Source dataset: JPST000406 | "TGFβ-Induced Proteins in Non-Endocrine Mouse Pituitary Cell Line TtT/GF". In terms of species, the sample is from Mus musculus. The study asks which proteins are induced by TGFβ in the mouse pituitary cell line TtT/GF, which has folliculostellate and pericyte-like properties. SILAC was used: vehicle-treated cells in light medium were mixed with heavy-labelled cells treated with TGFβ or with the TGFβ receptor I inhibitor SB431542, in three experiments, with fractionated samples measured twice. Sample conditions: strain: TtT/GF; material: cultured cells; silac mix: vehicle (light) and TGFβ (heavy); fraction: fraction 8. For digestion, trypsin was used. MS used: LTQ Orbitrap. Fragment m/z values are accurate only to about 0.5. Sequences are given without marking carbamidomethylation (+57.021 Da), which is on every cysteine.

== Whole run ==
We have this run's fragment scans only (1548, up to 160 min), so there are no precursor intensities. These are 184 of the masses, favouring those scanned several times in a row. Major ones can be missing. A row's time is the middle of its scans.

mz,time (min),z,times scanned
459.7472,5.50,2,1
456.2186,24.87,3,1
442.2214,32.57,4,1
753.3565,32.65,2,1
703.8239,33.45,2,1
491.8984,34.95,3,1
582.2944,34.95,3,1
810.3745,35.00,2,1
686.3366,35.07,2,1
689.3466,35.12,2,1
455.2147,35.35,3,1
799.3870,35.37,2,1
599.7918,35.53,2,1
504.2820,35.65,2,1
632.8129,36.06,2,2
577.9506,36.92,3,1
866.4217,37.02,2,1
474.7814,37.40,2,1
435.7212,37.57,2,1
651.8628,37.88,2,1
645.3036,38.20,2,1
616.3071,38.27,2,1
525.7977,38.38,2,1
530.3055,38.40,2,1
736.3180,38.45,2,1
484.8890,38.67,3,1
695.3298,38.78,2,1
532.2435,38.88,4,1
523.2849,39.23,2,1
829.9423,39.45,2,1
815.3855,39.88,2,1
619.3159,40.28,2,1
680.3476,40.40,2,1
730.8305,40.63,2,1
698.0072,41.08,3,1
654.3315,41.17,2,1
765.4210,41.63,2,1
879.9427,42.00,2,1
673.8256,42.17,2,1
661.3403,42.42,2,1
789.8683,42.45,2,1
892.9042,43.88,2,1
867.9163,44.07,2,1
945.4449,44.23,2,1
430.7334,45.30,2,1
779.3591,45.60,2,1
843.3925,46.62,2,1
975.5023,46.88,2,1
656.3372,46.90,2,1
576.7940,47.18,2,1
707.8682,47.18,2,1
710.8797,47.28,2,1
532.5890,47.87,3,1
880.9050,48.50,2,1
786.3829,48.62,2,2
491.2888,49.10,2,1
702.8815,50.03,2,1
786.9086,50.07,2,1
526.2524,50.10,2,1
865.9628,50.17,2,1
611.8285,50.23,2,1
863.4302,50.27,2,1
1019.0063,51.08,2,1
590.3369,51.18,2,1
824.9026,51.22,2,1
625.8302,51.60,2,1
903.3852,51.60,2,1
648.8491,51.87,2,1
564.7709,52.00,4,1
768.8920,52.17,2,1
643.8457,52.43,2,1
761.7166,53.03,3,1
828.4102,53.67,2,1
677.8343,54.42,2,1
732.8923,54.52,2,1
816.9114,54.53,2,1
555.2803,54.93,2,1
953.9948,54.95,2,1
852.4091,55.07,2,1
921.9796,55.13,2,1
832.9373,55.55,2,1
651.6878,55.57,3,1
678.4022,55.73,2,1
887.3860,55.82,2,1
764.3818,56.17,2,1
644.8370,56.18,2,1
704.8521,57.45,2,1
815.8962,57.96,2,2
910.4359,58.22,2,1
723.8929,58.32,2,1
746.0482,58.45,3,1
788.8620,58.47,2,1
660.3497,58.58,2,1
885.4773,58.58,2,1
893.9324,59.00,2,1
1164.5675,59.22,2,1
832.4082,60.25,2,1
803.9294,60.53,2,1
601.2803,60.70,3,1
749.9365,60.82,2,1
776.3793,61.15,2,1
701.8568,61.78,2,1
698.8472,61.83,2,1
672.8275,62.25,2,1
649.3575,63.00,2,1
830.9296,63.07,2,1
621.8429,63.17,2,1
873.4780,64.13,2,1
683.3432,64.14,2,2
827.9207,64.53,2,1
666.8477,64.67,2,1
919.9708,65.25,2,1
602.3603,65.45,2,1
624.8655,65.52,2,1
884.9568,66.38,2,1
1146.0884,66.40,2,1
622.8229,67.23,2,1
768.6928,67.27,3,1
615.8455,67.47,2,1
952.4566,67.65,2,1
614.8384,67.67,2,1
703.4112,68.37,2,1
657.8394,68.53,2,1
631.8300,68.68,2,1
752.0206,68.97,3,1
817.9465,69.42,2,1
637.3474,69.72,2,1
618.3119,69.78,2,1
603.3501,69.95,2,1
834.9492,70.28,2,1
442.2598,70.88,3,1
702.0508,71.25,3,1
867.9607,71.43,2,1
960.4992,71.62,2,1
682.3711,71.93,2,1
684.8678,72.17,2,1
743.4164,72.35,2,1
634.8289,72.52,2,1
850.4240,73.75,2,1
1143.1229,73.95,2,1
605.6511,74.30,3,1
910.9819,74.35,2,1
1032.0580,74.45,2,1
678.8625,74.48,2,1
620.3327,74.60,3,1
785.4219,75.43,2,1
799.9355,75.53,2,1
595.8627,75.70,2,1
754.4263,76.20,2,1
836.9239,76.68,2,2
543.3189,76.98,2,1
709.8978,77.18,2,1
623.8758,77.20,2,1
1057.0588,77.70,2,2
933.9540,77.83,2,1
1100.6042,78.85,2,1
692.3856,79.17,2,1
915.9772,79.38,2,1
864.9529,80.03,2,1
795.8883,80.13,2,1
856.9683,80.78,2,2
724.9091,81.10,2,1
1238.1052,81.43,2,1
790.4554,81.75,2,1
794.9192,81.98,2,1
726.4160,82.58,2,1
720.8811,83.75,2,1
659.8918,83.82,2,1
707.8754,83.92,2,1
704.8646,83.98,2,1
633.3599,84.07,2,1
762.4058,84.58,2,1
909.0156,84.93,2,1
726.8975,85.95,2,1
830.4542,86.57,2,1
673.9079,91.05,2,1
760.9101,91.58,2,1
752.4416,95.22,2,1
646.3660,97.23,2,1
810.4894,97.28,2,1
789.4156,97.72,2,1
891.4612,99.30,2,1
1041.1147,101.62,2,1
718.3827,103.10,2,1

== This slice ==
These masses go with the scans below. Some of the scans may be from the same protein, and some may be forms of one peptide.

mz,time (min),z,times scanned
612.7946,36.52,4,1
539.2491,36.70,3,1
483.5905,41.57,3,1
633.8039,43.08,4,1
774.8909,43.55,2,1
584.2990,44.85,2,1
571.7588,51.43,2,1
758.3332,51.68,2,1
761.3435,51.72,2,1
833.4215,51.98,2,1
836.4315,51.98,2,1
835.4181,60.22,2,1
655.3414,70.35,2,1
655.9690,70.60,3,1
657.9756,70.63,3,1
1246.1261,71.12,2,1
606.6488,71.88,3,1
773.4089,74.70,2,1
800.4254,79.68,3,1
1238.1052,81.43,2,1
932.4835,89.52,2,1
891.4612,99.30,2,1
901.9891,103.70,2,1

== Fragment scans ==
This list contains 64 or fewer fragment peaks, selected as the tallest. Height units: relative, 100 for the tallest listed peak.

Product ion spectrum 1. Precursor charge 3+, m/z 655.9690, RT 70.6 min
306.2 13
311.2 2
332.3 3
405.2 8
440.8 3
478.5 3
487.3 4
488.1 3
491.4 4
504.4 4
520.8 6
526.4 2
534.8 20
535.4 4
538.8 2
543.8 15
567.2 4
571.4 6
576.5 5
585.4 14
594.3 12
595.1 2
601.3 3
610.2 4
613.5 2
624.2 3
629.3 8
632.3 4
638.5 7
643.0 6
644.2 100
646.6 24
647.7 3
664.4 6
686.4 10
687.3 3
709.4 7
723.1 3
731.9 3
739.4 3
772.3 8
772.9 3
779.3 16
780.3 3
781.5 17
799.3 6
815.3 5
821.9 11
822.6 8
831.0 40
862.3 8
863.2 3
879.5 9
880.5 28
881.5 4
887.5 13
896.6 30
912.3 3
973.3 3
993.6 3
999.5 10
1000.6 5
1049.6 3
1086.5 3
First choice: SHFEQWGTLTDCVVMR - very strong
Source protein: Heterogeneous nuclear ribonucleoprotein A1 (Hnrnpa1, P49312)
Ions assigned:
306.2 y2
405.2 y3
440.8 y7++
504.4 y4
534.8 b9-H2O++
543.8 b9++
585.4 b10-H2O++
594.3 b10++
629.3 b5
664.4 y5
731.9 b12++
772.3 b13-H2O++
779.3 y6
780.3 y6 M+1
781.5 b13++
815.3 b6
821.9 b14-H2O++
831.0 b14++
862.3 y7-H2O or y14-H2O++
880.5 y7
881.5 y7 M+1
887.5 b15-H2O++
896.6 b15++
993.6 y8
1086.5 b9

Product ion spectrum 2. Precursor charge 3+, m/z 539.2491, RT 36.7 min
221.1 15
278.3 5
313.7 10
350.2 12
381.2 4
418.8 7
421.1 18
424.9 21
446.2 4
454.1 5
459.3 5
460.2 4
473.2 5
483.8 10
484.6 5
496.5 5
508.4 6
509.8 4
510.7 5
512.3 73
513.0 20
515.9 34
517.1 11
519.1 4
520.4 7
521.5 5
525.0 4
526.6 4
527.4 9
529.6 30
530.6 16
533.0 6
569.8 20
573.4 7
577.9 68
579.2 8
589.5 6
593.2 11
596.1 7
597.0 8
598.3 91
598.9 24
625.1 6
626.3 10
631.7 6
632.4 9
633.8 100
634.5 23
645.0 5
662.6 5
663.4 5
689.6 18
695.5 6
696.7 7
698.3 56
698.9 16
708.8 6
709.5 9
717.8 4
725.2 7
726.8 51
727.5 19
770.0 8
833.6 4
First choice: YGEAGDGPGWGGPHPR[+6.0201] - very strong
Source protein: Valine--tRNA ligase (Vars1, Q9Z1Q9)
Ions assigned:
221.1 b2
313.7 y6++
350.2 b3
421.1 b4
483.8 y9++
512.3 y4
569.8 y11++
593.2 b6
598.3 y12++
626.3 y6
633.8 y13++
698.3 y14++
709.5 b15-H2O++
726.8 y15++

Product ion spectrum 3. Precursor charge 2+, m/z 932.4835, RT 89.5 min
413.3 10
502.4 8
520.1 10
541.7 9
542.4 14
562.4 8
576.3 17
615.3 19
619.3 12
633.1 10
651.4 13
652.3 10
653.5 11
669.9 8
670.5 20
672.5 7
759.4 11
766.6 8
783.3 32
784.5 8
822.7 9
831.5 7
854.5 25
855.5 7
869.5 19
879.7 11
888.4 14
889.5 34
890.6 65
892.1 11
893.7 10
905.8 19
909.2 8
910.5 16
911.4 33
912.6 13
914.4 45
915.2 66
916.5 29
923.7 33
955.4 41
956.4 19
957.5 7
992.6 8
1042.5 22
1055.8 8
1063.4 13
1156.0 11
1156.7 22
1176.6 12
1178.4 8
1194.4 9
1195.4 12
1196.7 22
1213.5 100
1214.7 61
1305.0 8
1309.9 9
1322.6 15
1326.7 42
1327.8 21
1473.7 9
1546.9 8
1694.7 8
First choice: M[+15.9949]AATFIGNSTAIQELFK[+6.0201] - very strong
Source protein: Tubulin beta-4A chain (Tubb4a, Q9D6F9)
Ions assigned:
413.3 y3
520.1 b5-H2O
542.4 y4
633.1 b6-H2O
651.4 b6
670.5 y5
783.3 y6
784.5 y6 M+1
854.5 y7
855.5 y7 M+1
909.2 b9
923.7 p-H2O++
955.4 y8
956.4 y8 M+1
992.6 b10-H2O
1042.5 y9
1063.4 b11-H2O
1156.7 y10
1176.6 b12-H2O
1194.4 b12
1213.5 y11
1214.7 y11 M+1
1322.6 b13
1326.7 y12
1327.8 y12 M+1
1473.7 y13
1546.9 b15-H2O
1694.7 b16-NH3

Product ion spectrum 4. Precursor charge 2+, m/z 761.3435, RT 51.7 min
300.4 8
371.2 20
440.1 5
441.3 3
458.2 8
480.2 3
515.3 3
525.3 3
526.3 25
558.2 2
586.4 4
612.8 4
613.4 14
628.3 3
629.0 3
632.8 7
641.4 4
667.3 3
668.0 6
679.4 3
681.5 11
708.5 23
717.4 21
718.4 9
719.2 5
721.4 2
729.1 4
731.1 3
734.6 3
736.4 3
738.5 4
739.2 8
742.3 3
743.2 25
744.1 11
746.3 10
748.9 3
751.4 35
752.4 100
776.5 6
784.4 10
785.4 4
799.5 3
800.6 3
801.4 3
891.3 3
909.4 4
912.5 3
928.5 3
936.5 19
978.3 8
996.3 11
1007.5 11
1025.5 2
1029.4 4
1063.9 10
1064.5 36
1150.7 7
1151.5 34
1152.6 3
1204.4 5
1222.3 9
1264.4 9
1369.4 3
First choice: CPLSGACYSPEFK[+6.0201] - very strong
Source protein: Coatomer subunit alpha (Copa, Q8CIE6)
Ions assigned:
300.4 y2
371.2 b3
458.2 b4
515.3 b5
526.3 y4
586.4 b6
613.4 y5
681.5 y12++
746.3 b7
752.4 p-H2O++
776.5 y6
909.4 b8
936.5 y7
996.3 b9
1007.5 y8
1064.5 y9
1151.5 y10
1152.6 y10 M+1
1204.4 b11-H2O

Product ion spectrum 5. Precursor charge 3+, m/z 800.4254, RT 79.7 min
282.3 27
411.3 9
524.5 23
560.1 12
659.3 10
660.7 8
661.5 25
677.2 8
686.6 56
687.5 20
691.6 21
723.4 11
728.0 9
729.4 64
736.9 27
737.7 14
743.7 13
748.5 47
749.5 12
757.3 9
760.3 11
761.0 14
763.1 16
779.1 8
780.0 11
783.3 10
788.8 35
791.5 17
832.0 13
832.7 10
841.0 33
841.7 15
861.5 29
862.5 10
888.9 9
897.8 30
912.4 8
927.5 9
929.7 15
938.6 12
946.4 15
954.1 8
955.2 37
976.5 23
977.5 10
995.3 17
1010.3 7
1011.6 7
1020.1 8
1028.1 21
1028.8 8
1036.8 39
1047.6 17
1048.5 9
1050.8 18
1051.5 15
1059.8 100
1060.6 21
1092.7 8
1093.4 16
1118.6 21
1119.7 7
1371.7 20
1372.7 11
First choice: LTLYDIAHTPGVAADLSHIETR[+6.0201] - very strong
Source protein: Malate dehydrogenase, mitochondrial (Mdh2, P08249)
Ions assigned:
282.3 y2
411.3 y3
524.5 y4 or y9++
560.1 y10++
661.5 y5
677.2 b13++
686.6 y13++
729.4 y20+++
736.9 y14++
748.5 y6
749.5 y6 M+1
761.0 b15-H2O++
841.0 y16++
861.5 y7
862.5 y7 M+1
897.8 y17++
927.5 b8
929.7 b18-H2O++
938.6 b18++
955.2 y18++
976.5 y8
977.5 y8 M+1
995.3 b19++
1011.6 b9-NH3
1036.8 y19++
1047.6 y9
1048.5 y9 M+1
1050.8 b20-H2O++
1059.8 b20++
1093.4 y20++
1118.6 y10
1119.7 y10 M+1
1371.7 y13
1372.7 y13 M+1

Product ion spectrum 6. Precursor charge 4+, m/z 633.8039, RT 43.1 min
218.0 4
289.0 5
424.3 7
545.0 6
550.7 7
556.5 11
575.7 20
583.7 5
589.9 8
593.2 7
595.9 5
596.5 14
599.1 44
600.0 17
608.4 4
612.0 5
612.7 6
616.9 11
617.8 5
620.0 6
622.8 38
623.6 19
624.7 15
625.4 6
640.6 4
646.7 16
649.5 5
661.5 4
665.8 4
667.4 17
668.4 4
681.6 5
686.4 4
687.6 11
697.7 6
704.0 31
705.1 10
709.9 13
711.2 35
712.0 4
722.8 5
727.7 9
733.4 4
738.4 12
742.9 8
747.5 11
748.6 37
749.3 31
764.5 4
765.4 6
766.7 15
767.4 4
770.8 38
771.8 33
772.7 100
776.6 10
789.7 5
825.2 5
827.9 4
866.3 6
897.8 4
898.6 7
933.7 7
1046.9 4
First choice: GCALADHLLHTQPHDGAAAGDAEAK[+6.0201] - very strong
Source protein: Tripeptidyl-peptidase 2 (Tpp2, Q64514)
Ions assigned:
218.0 b2
289.0 b3
424.3 y4
556.5 b15+++
575.7 b16+++
596.5 y6
599.1 b17+++
608.4 y13++
622.8 b18+++
646.7 b19+++
667.4 y7
668.4 y7 M+1
687.6 y20+++
704.0 b21+++
711.2 y21+++
722.8 y15++
727.7 b22+++
738.4 y8
770.8 b23+++
772.7 y23+++
776.6 b14++
866.3 y10

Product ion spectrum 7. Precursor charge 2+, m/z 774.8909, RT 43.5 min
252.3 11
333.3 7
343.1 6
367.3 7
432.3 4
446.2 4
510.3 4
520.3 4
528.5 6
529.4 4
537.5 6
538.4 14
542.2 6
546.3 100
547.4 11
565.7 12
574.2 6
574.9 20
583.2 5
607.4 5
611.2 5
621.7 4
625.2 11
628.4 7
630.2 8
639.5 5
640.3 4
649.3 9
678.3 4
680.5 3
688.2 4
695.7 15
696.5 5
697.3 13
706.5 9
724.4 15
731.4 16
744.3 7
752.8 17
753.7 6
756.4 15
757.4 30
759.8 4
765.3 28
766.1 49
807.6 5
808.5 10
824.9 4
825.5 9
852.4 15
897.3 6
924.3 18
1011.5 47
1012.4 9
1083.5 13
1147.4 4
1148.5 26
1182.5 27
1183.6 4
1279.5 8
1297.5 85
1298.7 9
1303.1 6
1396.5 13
First choice: SALEHSVQCAVDVK[+6.0201] - very strong
Source protein: Catalase (Cat, P24270)
Ions assigned:
252.3 y2
367.3 y3
510.3 a5
537.5 y5
538.4 b5
542.2 b10++
574.9 y10++
607.4 b6-H2O
625.2 b6
639.5 y11++
649.3 b12++
695.7 y12++
697.3 y6
706.5 b7-H2O
724.4 b7
731.4 y13++
766.1 p-H2O++
825.5 y7
852.4 b8
924.3 y8
1011.5 y9
1083.5 b10
1148.5 y10
1182.5 b11
1183.6 b11 M+1
1279.5 b12-H2O
1297.5 b12
1298.7 b12 M+1

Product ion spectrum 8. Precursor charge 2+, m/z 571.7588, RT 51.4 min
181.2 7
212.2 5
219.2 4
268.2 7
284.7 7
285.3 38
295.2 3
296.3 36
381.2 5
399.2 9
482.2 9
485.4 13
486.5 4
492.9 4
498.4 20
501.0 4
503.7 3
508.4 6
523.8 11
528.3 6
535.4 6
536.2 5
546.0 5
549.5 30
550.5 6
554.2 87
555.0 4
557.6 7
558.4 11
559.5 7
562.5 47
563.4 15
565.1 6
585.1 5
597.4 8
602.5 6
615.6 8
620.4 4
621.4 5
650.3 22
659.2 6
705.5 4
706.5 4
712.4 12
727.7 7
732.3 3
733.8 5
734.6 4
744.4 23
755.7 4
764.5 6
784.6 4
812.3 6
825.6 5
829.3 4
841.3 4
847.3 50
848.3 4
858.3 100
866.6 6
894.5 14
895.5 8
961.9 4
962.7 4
First choice: FHNWFDDR[+6.0201] - very strong
Source protein: Dolichyl-diphosphooligosaccharide--protein glycosyltransferase subunit STT3A (Stt3a, P46978)
Ions assigned:
181.2 y1
285.3 b2
296.3 y2
381.2 b3-H2O
399.2 b3
498.4 y7++
558.4 y4
562.5 p-H2O++
732.3 b5
744.4 y5
829.3 b6-H2O
841.3 y6-NH3
847.3 b6
848.3 b6 M+1
858.3 y6

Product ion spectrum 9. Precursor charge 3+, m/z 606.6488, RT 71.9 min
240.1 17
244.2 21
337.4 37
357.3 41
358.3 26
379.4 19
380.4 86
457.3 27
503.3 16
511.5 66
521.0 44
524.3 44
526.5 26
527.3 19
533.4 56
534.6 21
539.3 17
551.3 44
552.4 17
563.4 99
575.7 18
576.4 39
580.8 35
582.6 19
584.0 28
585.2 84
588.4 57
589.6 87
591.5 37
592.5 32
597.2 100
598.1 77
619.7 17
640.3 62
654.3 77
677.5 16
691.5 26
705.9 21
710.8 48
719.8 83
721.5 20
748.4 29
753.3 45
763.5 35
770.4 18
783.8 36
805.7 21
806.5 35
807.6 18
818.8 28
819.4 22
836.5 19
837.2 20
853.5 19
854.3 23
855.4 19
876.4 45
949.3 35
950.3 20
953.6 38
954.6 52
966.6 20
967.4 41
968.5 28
First choice: LDTHPAMVTVLEMGAAR[+6.0201] - very strong
Source protein: Heat shock protein 75 kDa, mitochondrial (Trap1, Q9CQN1)
Ions assigned:
380.4 y4
511.5 y5
533.4 b10++
640.3 y6
654.3 b12++
719.8 b13++
748.4 b14++ or b7-H2O
753.3 y7
783.8 b15++
819.4 b16++
953.6 y9
966.6 b9

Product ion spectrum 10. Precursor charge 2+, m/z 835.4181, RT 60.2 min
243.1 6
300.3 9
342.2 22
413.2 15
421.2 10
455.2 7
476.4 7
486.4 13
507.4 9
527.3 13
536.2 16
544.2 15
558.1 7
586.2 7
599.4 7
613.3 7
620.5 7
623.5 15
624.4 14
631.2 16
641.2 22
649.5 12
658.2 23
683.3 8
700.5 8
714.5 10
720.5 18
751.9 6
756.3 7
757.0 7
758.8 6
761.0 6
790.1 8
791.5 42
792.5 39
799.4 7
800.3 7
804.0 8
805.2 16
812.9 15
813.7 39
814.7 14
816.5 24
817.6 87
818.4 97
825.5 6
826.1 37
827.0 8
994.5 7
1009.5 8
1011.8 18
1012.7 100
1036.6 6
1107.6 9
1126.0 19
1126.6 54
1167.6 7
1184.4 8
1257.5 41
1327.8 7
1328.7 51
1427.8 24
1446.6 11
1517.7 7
First choice: NQVAMNPTNTIFDAK[+6.0201] - very strong
Source protein: Heat shock-related 70 kDa protein 2 (Hspa2, P17156)
Ions assigned:
243.1 b2
342.2 b3
413.2 b4
486.4 y4
527.3 b5-NH3
544.2 b5
599.4 y5
620.5 y11-H2O++
641.2 b6-NH3
658.2 b6
683.3 y6-NH3
700.5 y6
714.5 y13++
826.1 p-H2O++
994.5 y9-H2O
1012.7 y9
1126.6 y10
1167.6 b11-NH3
1184.4 b11
1257.5 y11
1328.7 y12
1427.8 y13
1446.6 b13
1517.7 b14

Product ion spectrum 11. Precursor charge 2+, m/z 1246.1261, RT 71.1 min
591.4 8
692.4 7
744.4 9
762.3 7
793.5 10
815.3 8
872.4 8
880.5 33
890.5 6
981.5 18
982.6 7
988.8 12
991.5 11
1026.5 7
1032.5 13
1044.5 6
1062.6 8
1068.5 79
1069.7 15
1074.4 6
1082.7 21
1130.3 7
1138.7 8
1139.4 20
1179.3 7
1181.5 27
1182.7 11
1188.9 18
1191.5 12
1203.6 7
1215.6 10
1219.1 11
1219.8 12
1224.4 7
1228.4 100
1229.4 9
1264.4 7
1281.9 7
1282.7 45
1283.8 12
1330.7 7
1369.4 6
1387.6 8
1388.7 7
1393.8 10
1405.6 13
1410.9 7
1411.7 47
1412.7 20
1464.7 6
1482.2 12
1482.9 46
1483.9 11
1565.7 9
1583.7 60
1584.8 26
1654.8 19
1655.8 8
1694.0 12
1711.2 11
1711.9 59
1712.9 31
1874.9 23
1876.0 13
First choice: DVLTSTYGATAETLSTSTTTHVTK[+6.0201] - very strong
Source protein: Band 4.1-like protein 1 (Epb41l1, Q9Z2H5)
Ions assigned:
591.4 y5
692.4 y6
762.3 b7-H2O
793.5 y7
880.5 y8
890.5 b9-H2O
981.5 y9
982.6 y9 M+1
988.8 y19++
991.5 b10-H2O
1062.6 b11-H2O
1068.5 y10
1082.7 y21++
1130.3 y22-H2O++
1139.4 y22++
1181.5 y11 or a12
1188.9 y23++
1191.5 b12-H2O
1282.7 y12
1283.8 y12 M+1
1393.8 y13-H2O
1405.6 b14-H2O
1411.7 y13
1412.7 y13 M+1
1464.7 y14-H2O
1482.9 y14
1483.9 y14 M+1
1583.7 y15
1584.8 y15 M+1
1654.8 y16
1655.8 y16 M+1
1711.9 y17
1712.9 y17 M+1
1874.9 y18
1876.0 y18 M+1

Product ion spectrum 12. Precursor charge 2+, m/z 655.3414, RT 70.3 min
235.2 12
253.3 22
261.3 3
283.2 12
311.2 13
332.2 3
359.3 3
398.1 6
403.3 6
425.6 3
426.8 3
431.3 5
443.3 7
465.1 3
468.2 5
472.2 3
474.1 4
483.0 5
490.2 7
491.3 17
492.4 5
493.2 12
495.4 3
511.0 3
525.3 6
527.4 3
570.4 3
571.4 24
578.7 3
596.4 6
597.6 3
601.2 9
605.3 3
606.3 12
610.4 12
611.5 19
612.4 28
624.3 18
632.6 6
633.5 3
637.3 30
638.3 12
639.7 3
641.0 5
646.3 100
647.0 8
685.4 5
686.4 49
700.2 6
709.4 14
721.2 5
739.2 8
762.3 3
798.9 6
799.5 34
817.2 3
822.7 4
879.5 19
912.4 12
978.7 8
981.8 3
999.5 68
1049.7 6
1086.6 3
First choice: FYSLLDPSYAK[+6.0201] - very strong
Source protein: Dolichyl-diphosphooligosaccharide--protein glycosyltransferase subunit STT3A (Stt3a, P46978)
Ions assigned:
283.2 a2
311.2 b2
398.1 b3
491.3 y9-H2O++
493.2 b4-H2O
571.4 y5
606.3 b5-H2O
624.3 b5
646.3 p-H2O++
686.4 y6
739.2 b6
799.5 y7
912.4 y8
999.5 y9
1086.6 b9

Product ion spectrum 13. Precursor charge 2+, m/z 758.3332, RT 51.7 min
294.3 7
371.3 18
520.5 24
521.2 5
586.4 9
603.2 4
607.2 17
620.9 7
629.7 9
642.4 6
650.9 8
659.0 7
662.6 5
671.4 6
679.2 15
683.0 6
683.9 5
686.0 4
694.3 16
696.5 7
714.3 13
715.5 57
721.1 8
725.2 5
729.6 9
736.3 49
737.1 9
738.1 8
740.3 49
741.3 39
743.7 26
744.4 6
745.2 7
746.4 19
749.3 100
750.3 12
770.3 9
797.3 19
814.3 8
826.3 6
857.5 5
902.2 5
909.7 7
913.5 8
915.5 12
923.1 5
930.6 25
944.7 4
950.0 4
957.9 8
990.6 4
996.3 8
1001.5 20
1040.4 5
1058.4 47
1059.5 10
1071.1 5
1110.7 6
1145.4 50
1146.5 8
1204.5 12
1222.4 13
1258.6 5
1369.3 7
Against scan 4, this peptide measures about 6.02 Da lighter. The peaks in common include scan 4's b3, b6, b7 and b9. Moved by the same mass: that scan's y2 to 294.3, y4 to 520.5, y5 to 607.2, y6 to 770.3, y7 to 930.6.
First choice: CPLSGACYSPEFK - very strong
Source protein: Coatomer subunit alpha (Copa, Q8CIE6)
Ions assigned:
294.3 y2
371.3 b3
520.5 y4
586.4 b6
607.2 y5
629.7 y11++
746.4 b7
749.3 p-H2O++
770.3 y6
930.6 y7
996.3 b9
1001.5 y8
1040.4 y9-H2O
1058.4 y9
1059.5 y9 M+1
1145.4 y10
1146.5 y10 M+1
1204.5 b11-H2O
1222.4 b11
1258.6 y11

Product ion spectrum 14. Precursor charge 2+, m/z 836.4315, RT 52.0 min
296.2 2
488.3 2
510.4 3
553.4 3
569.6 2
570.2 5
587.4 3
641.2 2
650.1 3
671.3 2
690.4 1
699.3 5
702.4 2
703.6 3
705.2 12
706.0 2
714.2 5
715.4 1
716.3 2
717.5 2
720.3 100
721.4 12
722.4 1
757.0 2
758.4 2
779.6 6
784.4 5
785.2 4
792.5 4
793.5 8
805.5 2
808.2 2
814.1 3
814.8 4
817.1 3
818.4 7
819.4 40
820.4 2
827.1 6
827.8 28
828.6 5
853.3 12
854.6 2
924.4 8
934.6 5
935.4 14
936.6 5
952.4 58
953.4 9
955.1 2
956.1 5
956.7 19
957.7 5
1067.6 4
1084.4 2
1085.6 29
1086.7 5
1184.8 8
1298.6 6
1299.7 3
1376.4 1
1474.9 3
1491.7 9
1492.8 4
First choice: NMQNVEHVPLTLDR[+6.0201] - very strong
Source protein: Proteasome subunit beta type-1 (Psmb1, O09061)
Ions assigned:
296.2 y2
510.4 y4
570.2 b5-NH3
699.3 b6-NH3
720.3 y6
721.4 y6 M+1
779.6 y13++
819.4 y7
820.4 y7 M+1
853.3 b7
924.4 a8
935.4 b8-NH3
936.6 b8-NH3 M+1
952.4 b8
953.4 b8 M+1
956.7 y8
957.7 y8 M+1
1067.6 y9-H2O
1085.6 y9
1086.7 y9 M+1
1298.6 y11
1299.7 y11 M+1
1491.7 b13
1492.8 b13 M+1

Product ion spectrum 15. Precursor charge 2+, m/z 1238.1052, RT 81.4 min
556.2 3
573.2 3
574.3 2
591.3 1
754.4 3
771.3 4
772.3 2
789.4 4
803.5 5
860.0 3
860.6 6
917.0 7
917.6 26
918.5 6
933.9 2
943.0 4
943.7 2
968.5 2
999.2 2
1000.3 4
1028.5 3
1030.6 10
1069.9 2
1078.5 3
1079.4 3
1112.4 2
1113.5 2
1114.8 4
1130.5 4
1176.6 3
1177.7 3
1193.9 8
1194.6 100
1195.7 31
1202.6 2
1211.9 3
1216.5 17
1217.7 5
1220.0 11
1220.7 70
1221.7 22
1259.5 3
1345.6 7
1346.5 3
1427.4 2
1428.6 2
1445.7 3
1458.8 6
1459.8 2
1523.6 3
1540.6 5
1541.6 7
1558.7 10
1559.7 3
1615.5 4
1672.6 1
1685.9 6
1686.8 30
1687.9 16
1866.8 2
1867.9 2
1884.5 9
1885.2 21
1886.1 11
First choice: CSATGNPTPMLEWIGGPSGQLPAK[+6.0201] - very strong
Source protein: Basement membrane-specific heparan sulfate proteoglycan core protein (Hspg2, Q05793)
Ions assigned:
573.2 b6-H2O
591.3 b6
771.3 b8-H2O
789.4 b8
803.5 y8
860.6 y9
917.6 y10
918.5 y10 M+1
943.0 y18++
1028.5 y20++
1030.6 y11
1112.4 b11-H2O
1113.5 b11-NH3
1114.8 y22++
1130.5 b11
1216.5 y12
1217.7 y12 M+1
1259.5 b12
1345.6 y13
1346.5 y13 M+1
1428.6 b13-NH3
1445.7 b13
1458.8 y14
1459.8 y14 M+1
1540.6 b14-H2O
1541.6 b14-NH3
1558.7 b14
1559.7 b14 M+1
1615.5 b15
1672.6 b16
1686.8 y16
1687.9 y16 M+1
1885.2 y18
1886.1 y18 M+1

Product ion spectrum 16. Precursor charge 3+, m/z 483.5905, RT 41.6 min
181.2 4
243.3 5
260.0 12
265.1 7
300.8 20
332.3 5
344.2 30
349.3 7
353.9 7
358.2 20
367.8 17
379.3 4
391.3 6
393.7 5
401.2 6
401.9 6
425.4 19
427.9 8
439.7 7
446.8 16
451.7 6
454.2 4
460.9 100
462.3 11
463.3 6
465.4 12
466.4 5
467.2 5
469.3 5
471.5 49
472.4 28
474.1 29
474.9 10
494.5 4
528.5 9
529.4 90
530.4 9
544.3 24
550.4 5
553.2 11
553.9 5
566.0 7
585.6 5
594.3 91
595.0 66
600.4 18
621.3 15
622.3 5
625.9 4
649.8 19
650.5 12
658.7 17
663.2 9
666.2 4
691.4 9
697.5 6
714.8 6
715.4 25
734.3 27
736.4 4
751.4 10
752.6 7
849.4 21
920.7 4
First choice: IAHVELADAGQYR[+6.0201] - very strong
Source protein: Basement membrane-specific heparan sulfate proteoglycan core protein (Hspg2, Q05793)
Ions assigned:
181.2 y1
300.8 y5++
332.3 b6++
344.2 y2
358.2 y6++
367.8 b7++
393.7 y7++
425.4 b8++
460.9 b9++
529.4 y4
530.4 y4 M+1
544.3 b11-H2O++
550.4 b5
553.2 b11++
600.4 y5
625.9 b12-H2O++
715.4 y6
734.3 b7
849.4 b8

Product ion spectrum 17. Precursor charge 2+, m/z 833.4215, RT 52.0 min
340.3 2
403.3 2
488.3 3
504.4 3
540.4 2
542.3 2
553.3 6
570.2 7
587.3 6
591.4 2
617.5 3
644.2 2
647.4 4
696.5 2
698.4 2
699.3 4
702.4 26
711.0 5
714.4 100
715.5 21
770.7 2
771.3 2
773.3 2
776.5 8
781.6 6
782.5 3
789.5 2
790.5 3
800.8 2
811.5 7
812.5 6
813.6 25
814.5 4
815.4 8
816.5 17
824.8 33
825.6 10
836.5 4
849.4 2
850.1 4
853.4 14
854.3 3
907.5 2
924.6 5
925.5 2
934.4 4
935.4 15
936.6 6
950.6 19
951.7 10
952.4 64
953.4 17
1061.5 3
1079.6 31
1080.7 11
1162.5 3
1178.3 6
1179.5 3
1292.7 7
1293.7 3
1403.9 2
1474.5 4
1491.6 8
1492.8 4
Against scan 14, the neutral mass is about 6.02 Da lighter. Recurring here: that scan's b7, b8 and b13. Shifted by that mass: scan 14's y4 to 504.4, y6 to 714.4, y7 to 813.6, y8 to 950.6, y9 to 1079.6.
First choice: NMQNVEHVPLTLDR - very strong
Source protein: Proteasome subunit beta type-1 (Psmb1, O09061)
Ions assigned:
403.3 y3
488.3 b4
504.4 y4
570.2 b5-NH3
587.3 b5
696.5 y6-H2O
698.4 b6-H2O
699.3 b6-NH3
711.0 y12++
714.4 y6
715.5 y6 M+1
776.5 y13++
813.6 y7
814.5 y7 M+1
824.8 p-H2O++
853.4 b7
854.3 b7 M+1
934.4 b8-H2O
935.4 b8-NH3
936.6 b8-NH3 M+1
950.6 y8
951.7 y8 M+1
952.4 b8
953.4 b8 M+1
1061.5 y9-H2O
1079.6 y9
1080.7 y9 M+1
1162.5 b10
1292.7 y11
1293.7 y11 M+1
1491.6 b13

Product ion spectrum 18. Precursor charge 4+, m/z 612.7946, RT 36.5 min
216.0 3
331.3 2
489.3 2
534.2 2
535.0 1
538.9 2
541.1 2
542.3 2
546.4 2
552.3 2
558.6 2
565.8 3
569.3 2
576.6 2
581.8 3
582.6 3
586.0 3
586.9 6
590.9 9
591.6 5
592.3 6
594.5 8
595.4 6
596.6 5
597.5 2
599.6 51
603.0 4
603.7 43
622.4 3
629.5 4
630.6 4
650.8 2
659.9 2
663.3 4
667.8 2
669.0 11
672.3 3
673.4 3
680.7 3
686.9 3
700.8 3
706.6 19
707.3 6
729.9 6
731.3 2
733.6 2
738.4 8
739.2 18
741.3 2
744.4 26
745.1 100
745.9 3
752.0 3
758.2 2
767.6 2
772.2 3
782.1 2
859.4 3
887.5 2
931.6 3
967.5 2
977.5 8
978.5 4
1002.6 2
First choice: SQDLDDHQHELSALQNAHQQK[+6.0201] - very strong
Source protein: Thyroid hormone receptor interactor 11 (Trip11, B2RY51)
Ions assigned:
216.0 b2
331.3 b3
542.3 b5-NH3
546.4 y4
565.8 y10++
599.6 y5-H2O
603.7 b10++
622.4 y11++
659.9 b11++
669.0 y17+++
686.9 y12++
731.3 y6
739.2 b13++ or y19-H2O+++
745.1 y19+++

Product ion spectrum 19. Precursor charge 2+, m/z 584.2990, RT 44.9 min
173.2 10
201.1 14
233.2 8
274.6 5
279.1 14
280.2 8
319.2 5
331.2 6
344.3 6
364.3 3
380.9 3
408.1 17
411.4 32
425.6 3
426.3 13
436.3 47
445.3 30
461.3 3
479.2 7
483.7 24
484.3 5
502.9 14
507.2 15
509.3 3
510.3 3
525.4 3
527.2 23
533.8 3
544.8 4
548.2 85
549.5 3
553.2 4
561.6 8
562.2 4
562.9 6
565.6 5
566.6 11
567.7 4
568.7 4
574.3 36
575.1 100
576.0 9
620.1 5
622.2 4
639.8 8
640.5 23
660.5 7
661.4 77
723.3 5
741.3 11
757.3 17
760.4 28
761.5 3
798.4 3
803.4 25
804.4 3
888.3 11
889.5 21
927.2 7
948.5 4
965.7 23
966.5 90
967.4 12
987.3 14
First choice: YDEVLHMVR[+6.0201] - very strong
Source protein: Coatomer subunit alpha (Copa, Q8CIE6)
Ions assigned:
274.6 y4++
279.1 b2
331.2 y5++
380.9 y6++
408.1 b3
411.4 y3
445.3 y7++
479.2 a4
502.9 y8++
507.2 b4
548.2 y4
575.1 p-H2O++
620.1 b5
661.4 y5
757.3 b6
760.4 y6
761.5 y6 M+1
888.3 b7
889.5 y7
987.3 b8

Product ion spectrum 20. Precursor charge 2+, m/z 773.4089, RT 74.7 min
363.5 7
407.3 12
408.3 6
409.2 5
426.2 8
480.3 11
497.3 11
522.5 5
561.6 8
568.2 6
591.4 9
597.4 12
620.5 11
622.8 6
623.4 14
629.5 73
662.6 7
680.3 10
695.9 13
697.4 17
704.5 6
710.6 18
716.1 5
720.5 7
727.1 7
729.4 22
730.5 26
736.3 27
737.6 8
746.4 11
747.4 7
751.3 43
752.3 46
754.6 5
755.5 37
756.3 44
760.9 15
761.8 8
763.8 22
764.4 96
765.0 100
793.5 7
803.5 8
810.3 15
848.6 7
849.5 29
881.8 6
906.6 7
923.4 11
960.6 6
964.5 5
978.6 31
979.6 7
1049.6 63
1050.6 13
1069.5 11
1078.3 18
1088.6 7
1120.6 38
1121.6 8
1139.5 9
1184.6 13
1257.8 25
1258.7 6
First choice: CQHAAEIITDLLR[+6.0201] - very strong
Source protein: Far upstream element-binding protein 1 (Fubp1, Q91WJ8)
Ions assigned:
407.3 y3
426.2 b3
497.3 b4
522.5 y4
568.2 b5
620.5 y11-H2O++
623.4 y5
629.5 y11++
680.3 b6-NH3
697.4 b6
736.3 y6
764.4 p-H2O++
810.3 b7
849.5 y7
923.4 b8
960.6 y8-H2O
978.6 y8
979.6 y8 M+1
1049.6 y9
1050.6 y9 M+1
1120.6 y10
1139.5 b10
1257.8 y11
1258.7 y11 M+1

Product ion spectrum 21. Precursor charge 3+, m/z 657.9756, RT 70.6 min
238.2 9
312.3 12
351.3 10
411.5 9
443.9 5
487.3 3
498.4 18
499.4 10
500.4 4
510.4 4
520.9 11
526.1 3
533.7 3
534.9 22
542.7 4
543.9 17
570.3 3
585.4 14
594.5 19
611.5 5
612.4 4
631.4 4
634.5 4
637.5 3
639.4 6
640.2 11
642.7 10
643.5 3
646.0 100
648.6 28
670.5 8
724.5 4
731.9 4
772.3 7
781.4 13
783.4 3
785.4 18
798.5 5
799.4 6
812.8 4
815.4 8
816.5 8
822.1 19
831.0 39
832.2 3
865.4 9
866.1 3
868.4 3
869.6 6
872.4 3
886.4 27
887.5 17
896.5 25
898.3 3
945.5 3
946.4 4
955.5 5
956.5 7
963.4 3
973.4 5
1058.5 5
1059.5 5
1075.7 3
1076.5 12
Compared with scan 1, this peptide measures about 6.02 Da heavier. Recurring here: that scan's b6, b9++, b10++, b12++, b13++, b14++ and b15++. Shifted by that mass: scan 1's y2 to 312.3, y3 to 411.5, y4 to 510.4, y5 to 670.5, y6 to 785.4.
First choice: SHFEQWGTLTDCVVMR[+6.0201] - very strong
Source protein: Heterogeneous nuclear ribonucleoprotein A1 (Hnrnpa1, P49312)
Ions assigned:
312.3 y2
411.5 y3
487.3 b8++
510.4 y4
534.9 b9-H2O++
543.9 b9++
585.4 b10-H2O++
594.5 b10++
670.5 y5
731.9 b12++
781.4 b13++
785.4 y6
798.5 b6-NH3
815.4 b6
822.1 b14-H2O++
831.0 b14++
868.4 y7-H2O
872.4 b7
886.4 y7
887.5 y7 M+1
896.5 b15++
955.5 b8-H2O
973.4 b8

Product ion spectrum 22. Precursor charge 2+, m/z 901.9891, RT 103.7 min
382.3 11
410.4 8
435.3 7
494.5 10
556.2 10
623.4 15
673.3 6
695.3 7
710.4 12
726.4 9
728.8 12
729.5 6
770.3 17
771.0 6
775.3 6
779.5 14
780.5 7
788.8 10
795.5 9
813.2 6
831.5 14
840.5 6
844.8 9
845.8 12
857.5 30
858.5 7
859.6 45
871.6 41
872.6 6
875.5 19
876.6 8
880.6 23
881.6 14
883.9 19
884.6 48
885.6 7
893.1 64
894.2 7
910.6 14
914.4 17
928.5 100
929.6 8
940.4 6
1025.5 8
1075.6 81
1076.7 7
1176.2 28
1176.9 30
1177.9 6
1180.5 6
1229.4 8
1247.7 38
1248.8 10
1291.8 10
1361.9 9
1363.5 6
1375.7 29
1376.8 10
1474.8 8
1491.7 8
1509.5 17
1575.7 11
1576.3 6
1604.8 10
First choice: VQSLQATFGTFESLLR[+6.0201] - very strong
Source protein: Cytoskeleton-associated protein 4 (Ckap4, Q8BMK4)
Ions assigned:
410.4 b4-H2O
494.5 y4
556.2 b5
623.4 y5
710.4 b7-H2O
770.3 y6
779.5 y14-H2O++
788.8 y14++
857.5 b8-H2O
871.6 y7
872.6 y7 M+1
875.5 b8
876.6 b8 M+1
893.1 p-H2O++
910.6 y8-H2O
914.4 b9-H2O
928.5 y8
929.6 y8 M+1
1075.6 y9
1076.7 y9 M+1
1176.9 y10
1177.9 y10 M+1
1180.5 b11
1247.7 y11
1248.8 y11 M+1
1375.7 y12
1376.8 y12 M+1
1491.7 b14-H2O
1575.7 y14
1604.8 b15-H2O

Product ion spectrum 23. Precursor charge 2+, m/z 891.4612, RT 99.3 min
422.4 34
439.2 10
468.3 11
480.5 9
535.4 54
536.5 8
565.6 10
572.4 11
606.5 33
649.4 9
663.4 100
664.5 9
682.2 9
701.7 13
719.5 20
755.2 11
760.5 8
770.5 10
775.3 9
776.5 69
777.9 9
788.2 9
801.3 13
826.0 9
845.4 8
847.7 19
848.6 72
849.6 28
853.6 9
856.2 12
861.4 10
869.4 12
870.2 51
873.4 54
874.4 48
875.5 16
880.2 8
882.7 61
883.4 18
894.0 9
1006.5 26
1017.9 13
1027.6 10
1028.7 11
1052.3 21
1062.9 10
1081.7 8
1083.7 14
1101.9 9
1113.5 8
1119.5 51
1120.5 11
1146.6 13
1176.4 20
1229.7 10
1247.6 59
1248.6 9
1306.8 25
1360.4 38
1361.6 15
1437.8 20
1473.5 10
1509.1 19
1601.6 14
First choice: CLAMCEQILGALLQR[+6.0201] - very strong
Source protein: N-acylglucosamine 2-epimerase (Renbp, P82343)
Ions assigned:
422.4 y3
535.4 y4
536.5 y4 M+1
606.5 y5
663.4 y6
664.5 y6 M+1
719.5 y12++
776.5 y7
882.7 p-H2O++
1006.5 b8
1119.5 b9
1120.5 b9 M+1
1146.6 y10
1247.6 b11
1248.6 b11 M+1
1306.8 y11
1437.8 y12

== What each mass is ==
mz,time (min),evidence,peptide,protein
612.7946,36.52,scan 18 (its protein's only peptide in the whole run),SQDLDDHQHELSALQNAHQQK[+6.0201],Trip11 (rests on one peptide)
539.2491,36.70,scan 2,YGEAGDGPGWGGPHPR[+6.0201],Vars1
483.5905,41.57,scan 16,IAHVELADAGQYR[+6.0201],Hspg2
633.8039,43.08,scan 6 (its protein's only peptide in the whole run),GCALADHLLHTQPHDGAAAGDAEAK[+6.0201],Tpp2 (rests on one peptide)
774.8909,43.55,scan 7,SALEHSVQCAVDVK[+6.0201],Cat
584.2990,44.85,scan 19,YDEVLHMVR[+6.0201],Copa
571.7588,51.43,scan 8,FHNWFDDR[+6.0201],Stt3a
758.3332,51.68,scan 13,CPLSGACYSPEFK,Copa
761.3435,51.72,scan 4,CPLSGACYSPEFK[+6.0201],Copa
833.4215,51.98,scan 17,NMQNVEHVPLTLDR,Psmb1
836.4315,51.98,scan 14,NMQNVEHVPLTLDR[+6.0201],Psmb1
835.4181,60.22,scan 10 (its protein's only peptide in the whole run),NQVAMNPTNTIFDAK[+6.0201],Hspa2 (rests on one peptide)
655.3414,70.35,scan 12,FYSLLDPSYAK[+6.0201],Stt3a
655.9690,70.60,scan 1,SHFEQWGTLTDCVVMR,Hnrnpa1
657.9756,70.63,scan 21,SHFEQWGTLTDCVVMR[+6.0201],Hnrnpa1
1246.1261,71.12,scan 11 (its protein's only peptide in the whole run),DVLTSTYGATAETLSTSTTTHVTK[+6.0201],Epb41l1 (rests on one peptide)
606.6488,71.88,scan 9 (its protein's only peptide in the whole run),LDTHPAMVTVLEMGAAR[+6.0201],Trap1 (rests on one peptide)
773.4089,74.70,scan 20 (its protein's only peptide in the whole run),CQHAAEIITDLLR[+6.0201],Fubp1 (rests on one peptide)
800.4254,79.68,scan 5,LTLYDIAHTPGVAADLSHIETR[+6.0201],Mdh2
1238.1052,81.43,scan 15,CSATGNPTPMLEWIGGPSGQLPAK[+6.0201],Hspg2
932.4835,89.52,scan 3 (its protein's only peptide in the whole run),M[+15.9949]AATFIGNSTAIQELFK[+6.0201],Tubb4a (rests on one peptide)
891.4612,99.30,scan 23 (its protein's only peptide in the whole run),CLAMCEQILGALLQR[+6.0201],Renbp (rests on one peptide)
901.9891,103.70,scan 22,VQSLQATFGTFESLLR[+6.0201],Ckap4

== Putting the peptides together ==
- Scans 4, 13 and 19: 2 peptides of Coatomer subunit alpha (Copa, Q8CIE6). These scans cover residues 608-616 and 1185-1197 of its 1224 residues.
- Scans 8 and 12: 2 peptides of Dolichyl-diphosphooligosaccharide--protein glycosyltransferase subunit STT3A (Stt3a, P46978). These scans cover residues 68-75 and 330-340 of its 705 residues.
- Scans 15 and 16: 2 peptides of Basement membrane-specific heparan sulfate proteoglycan core protein (Hspg2, Q05793). These scans cover residues 1886-1909 and 2863-2875 of its 3707 residues.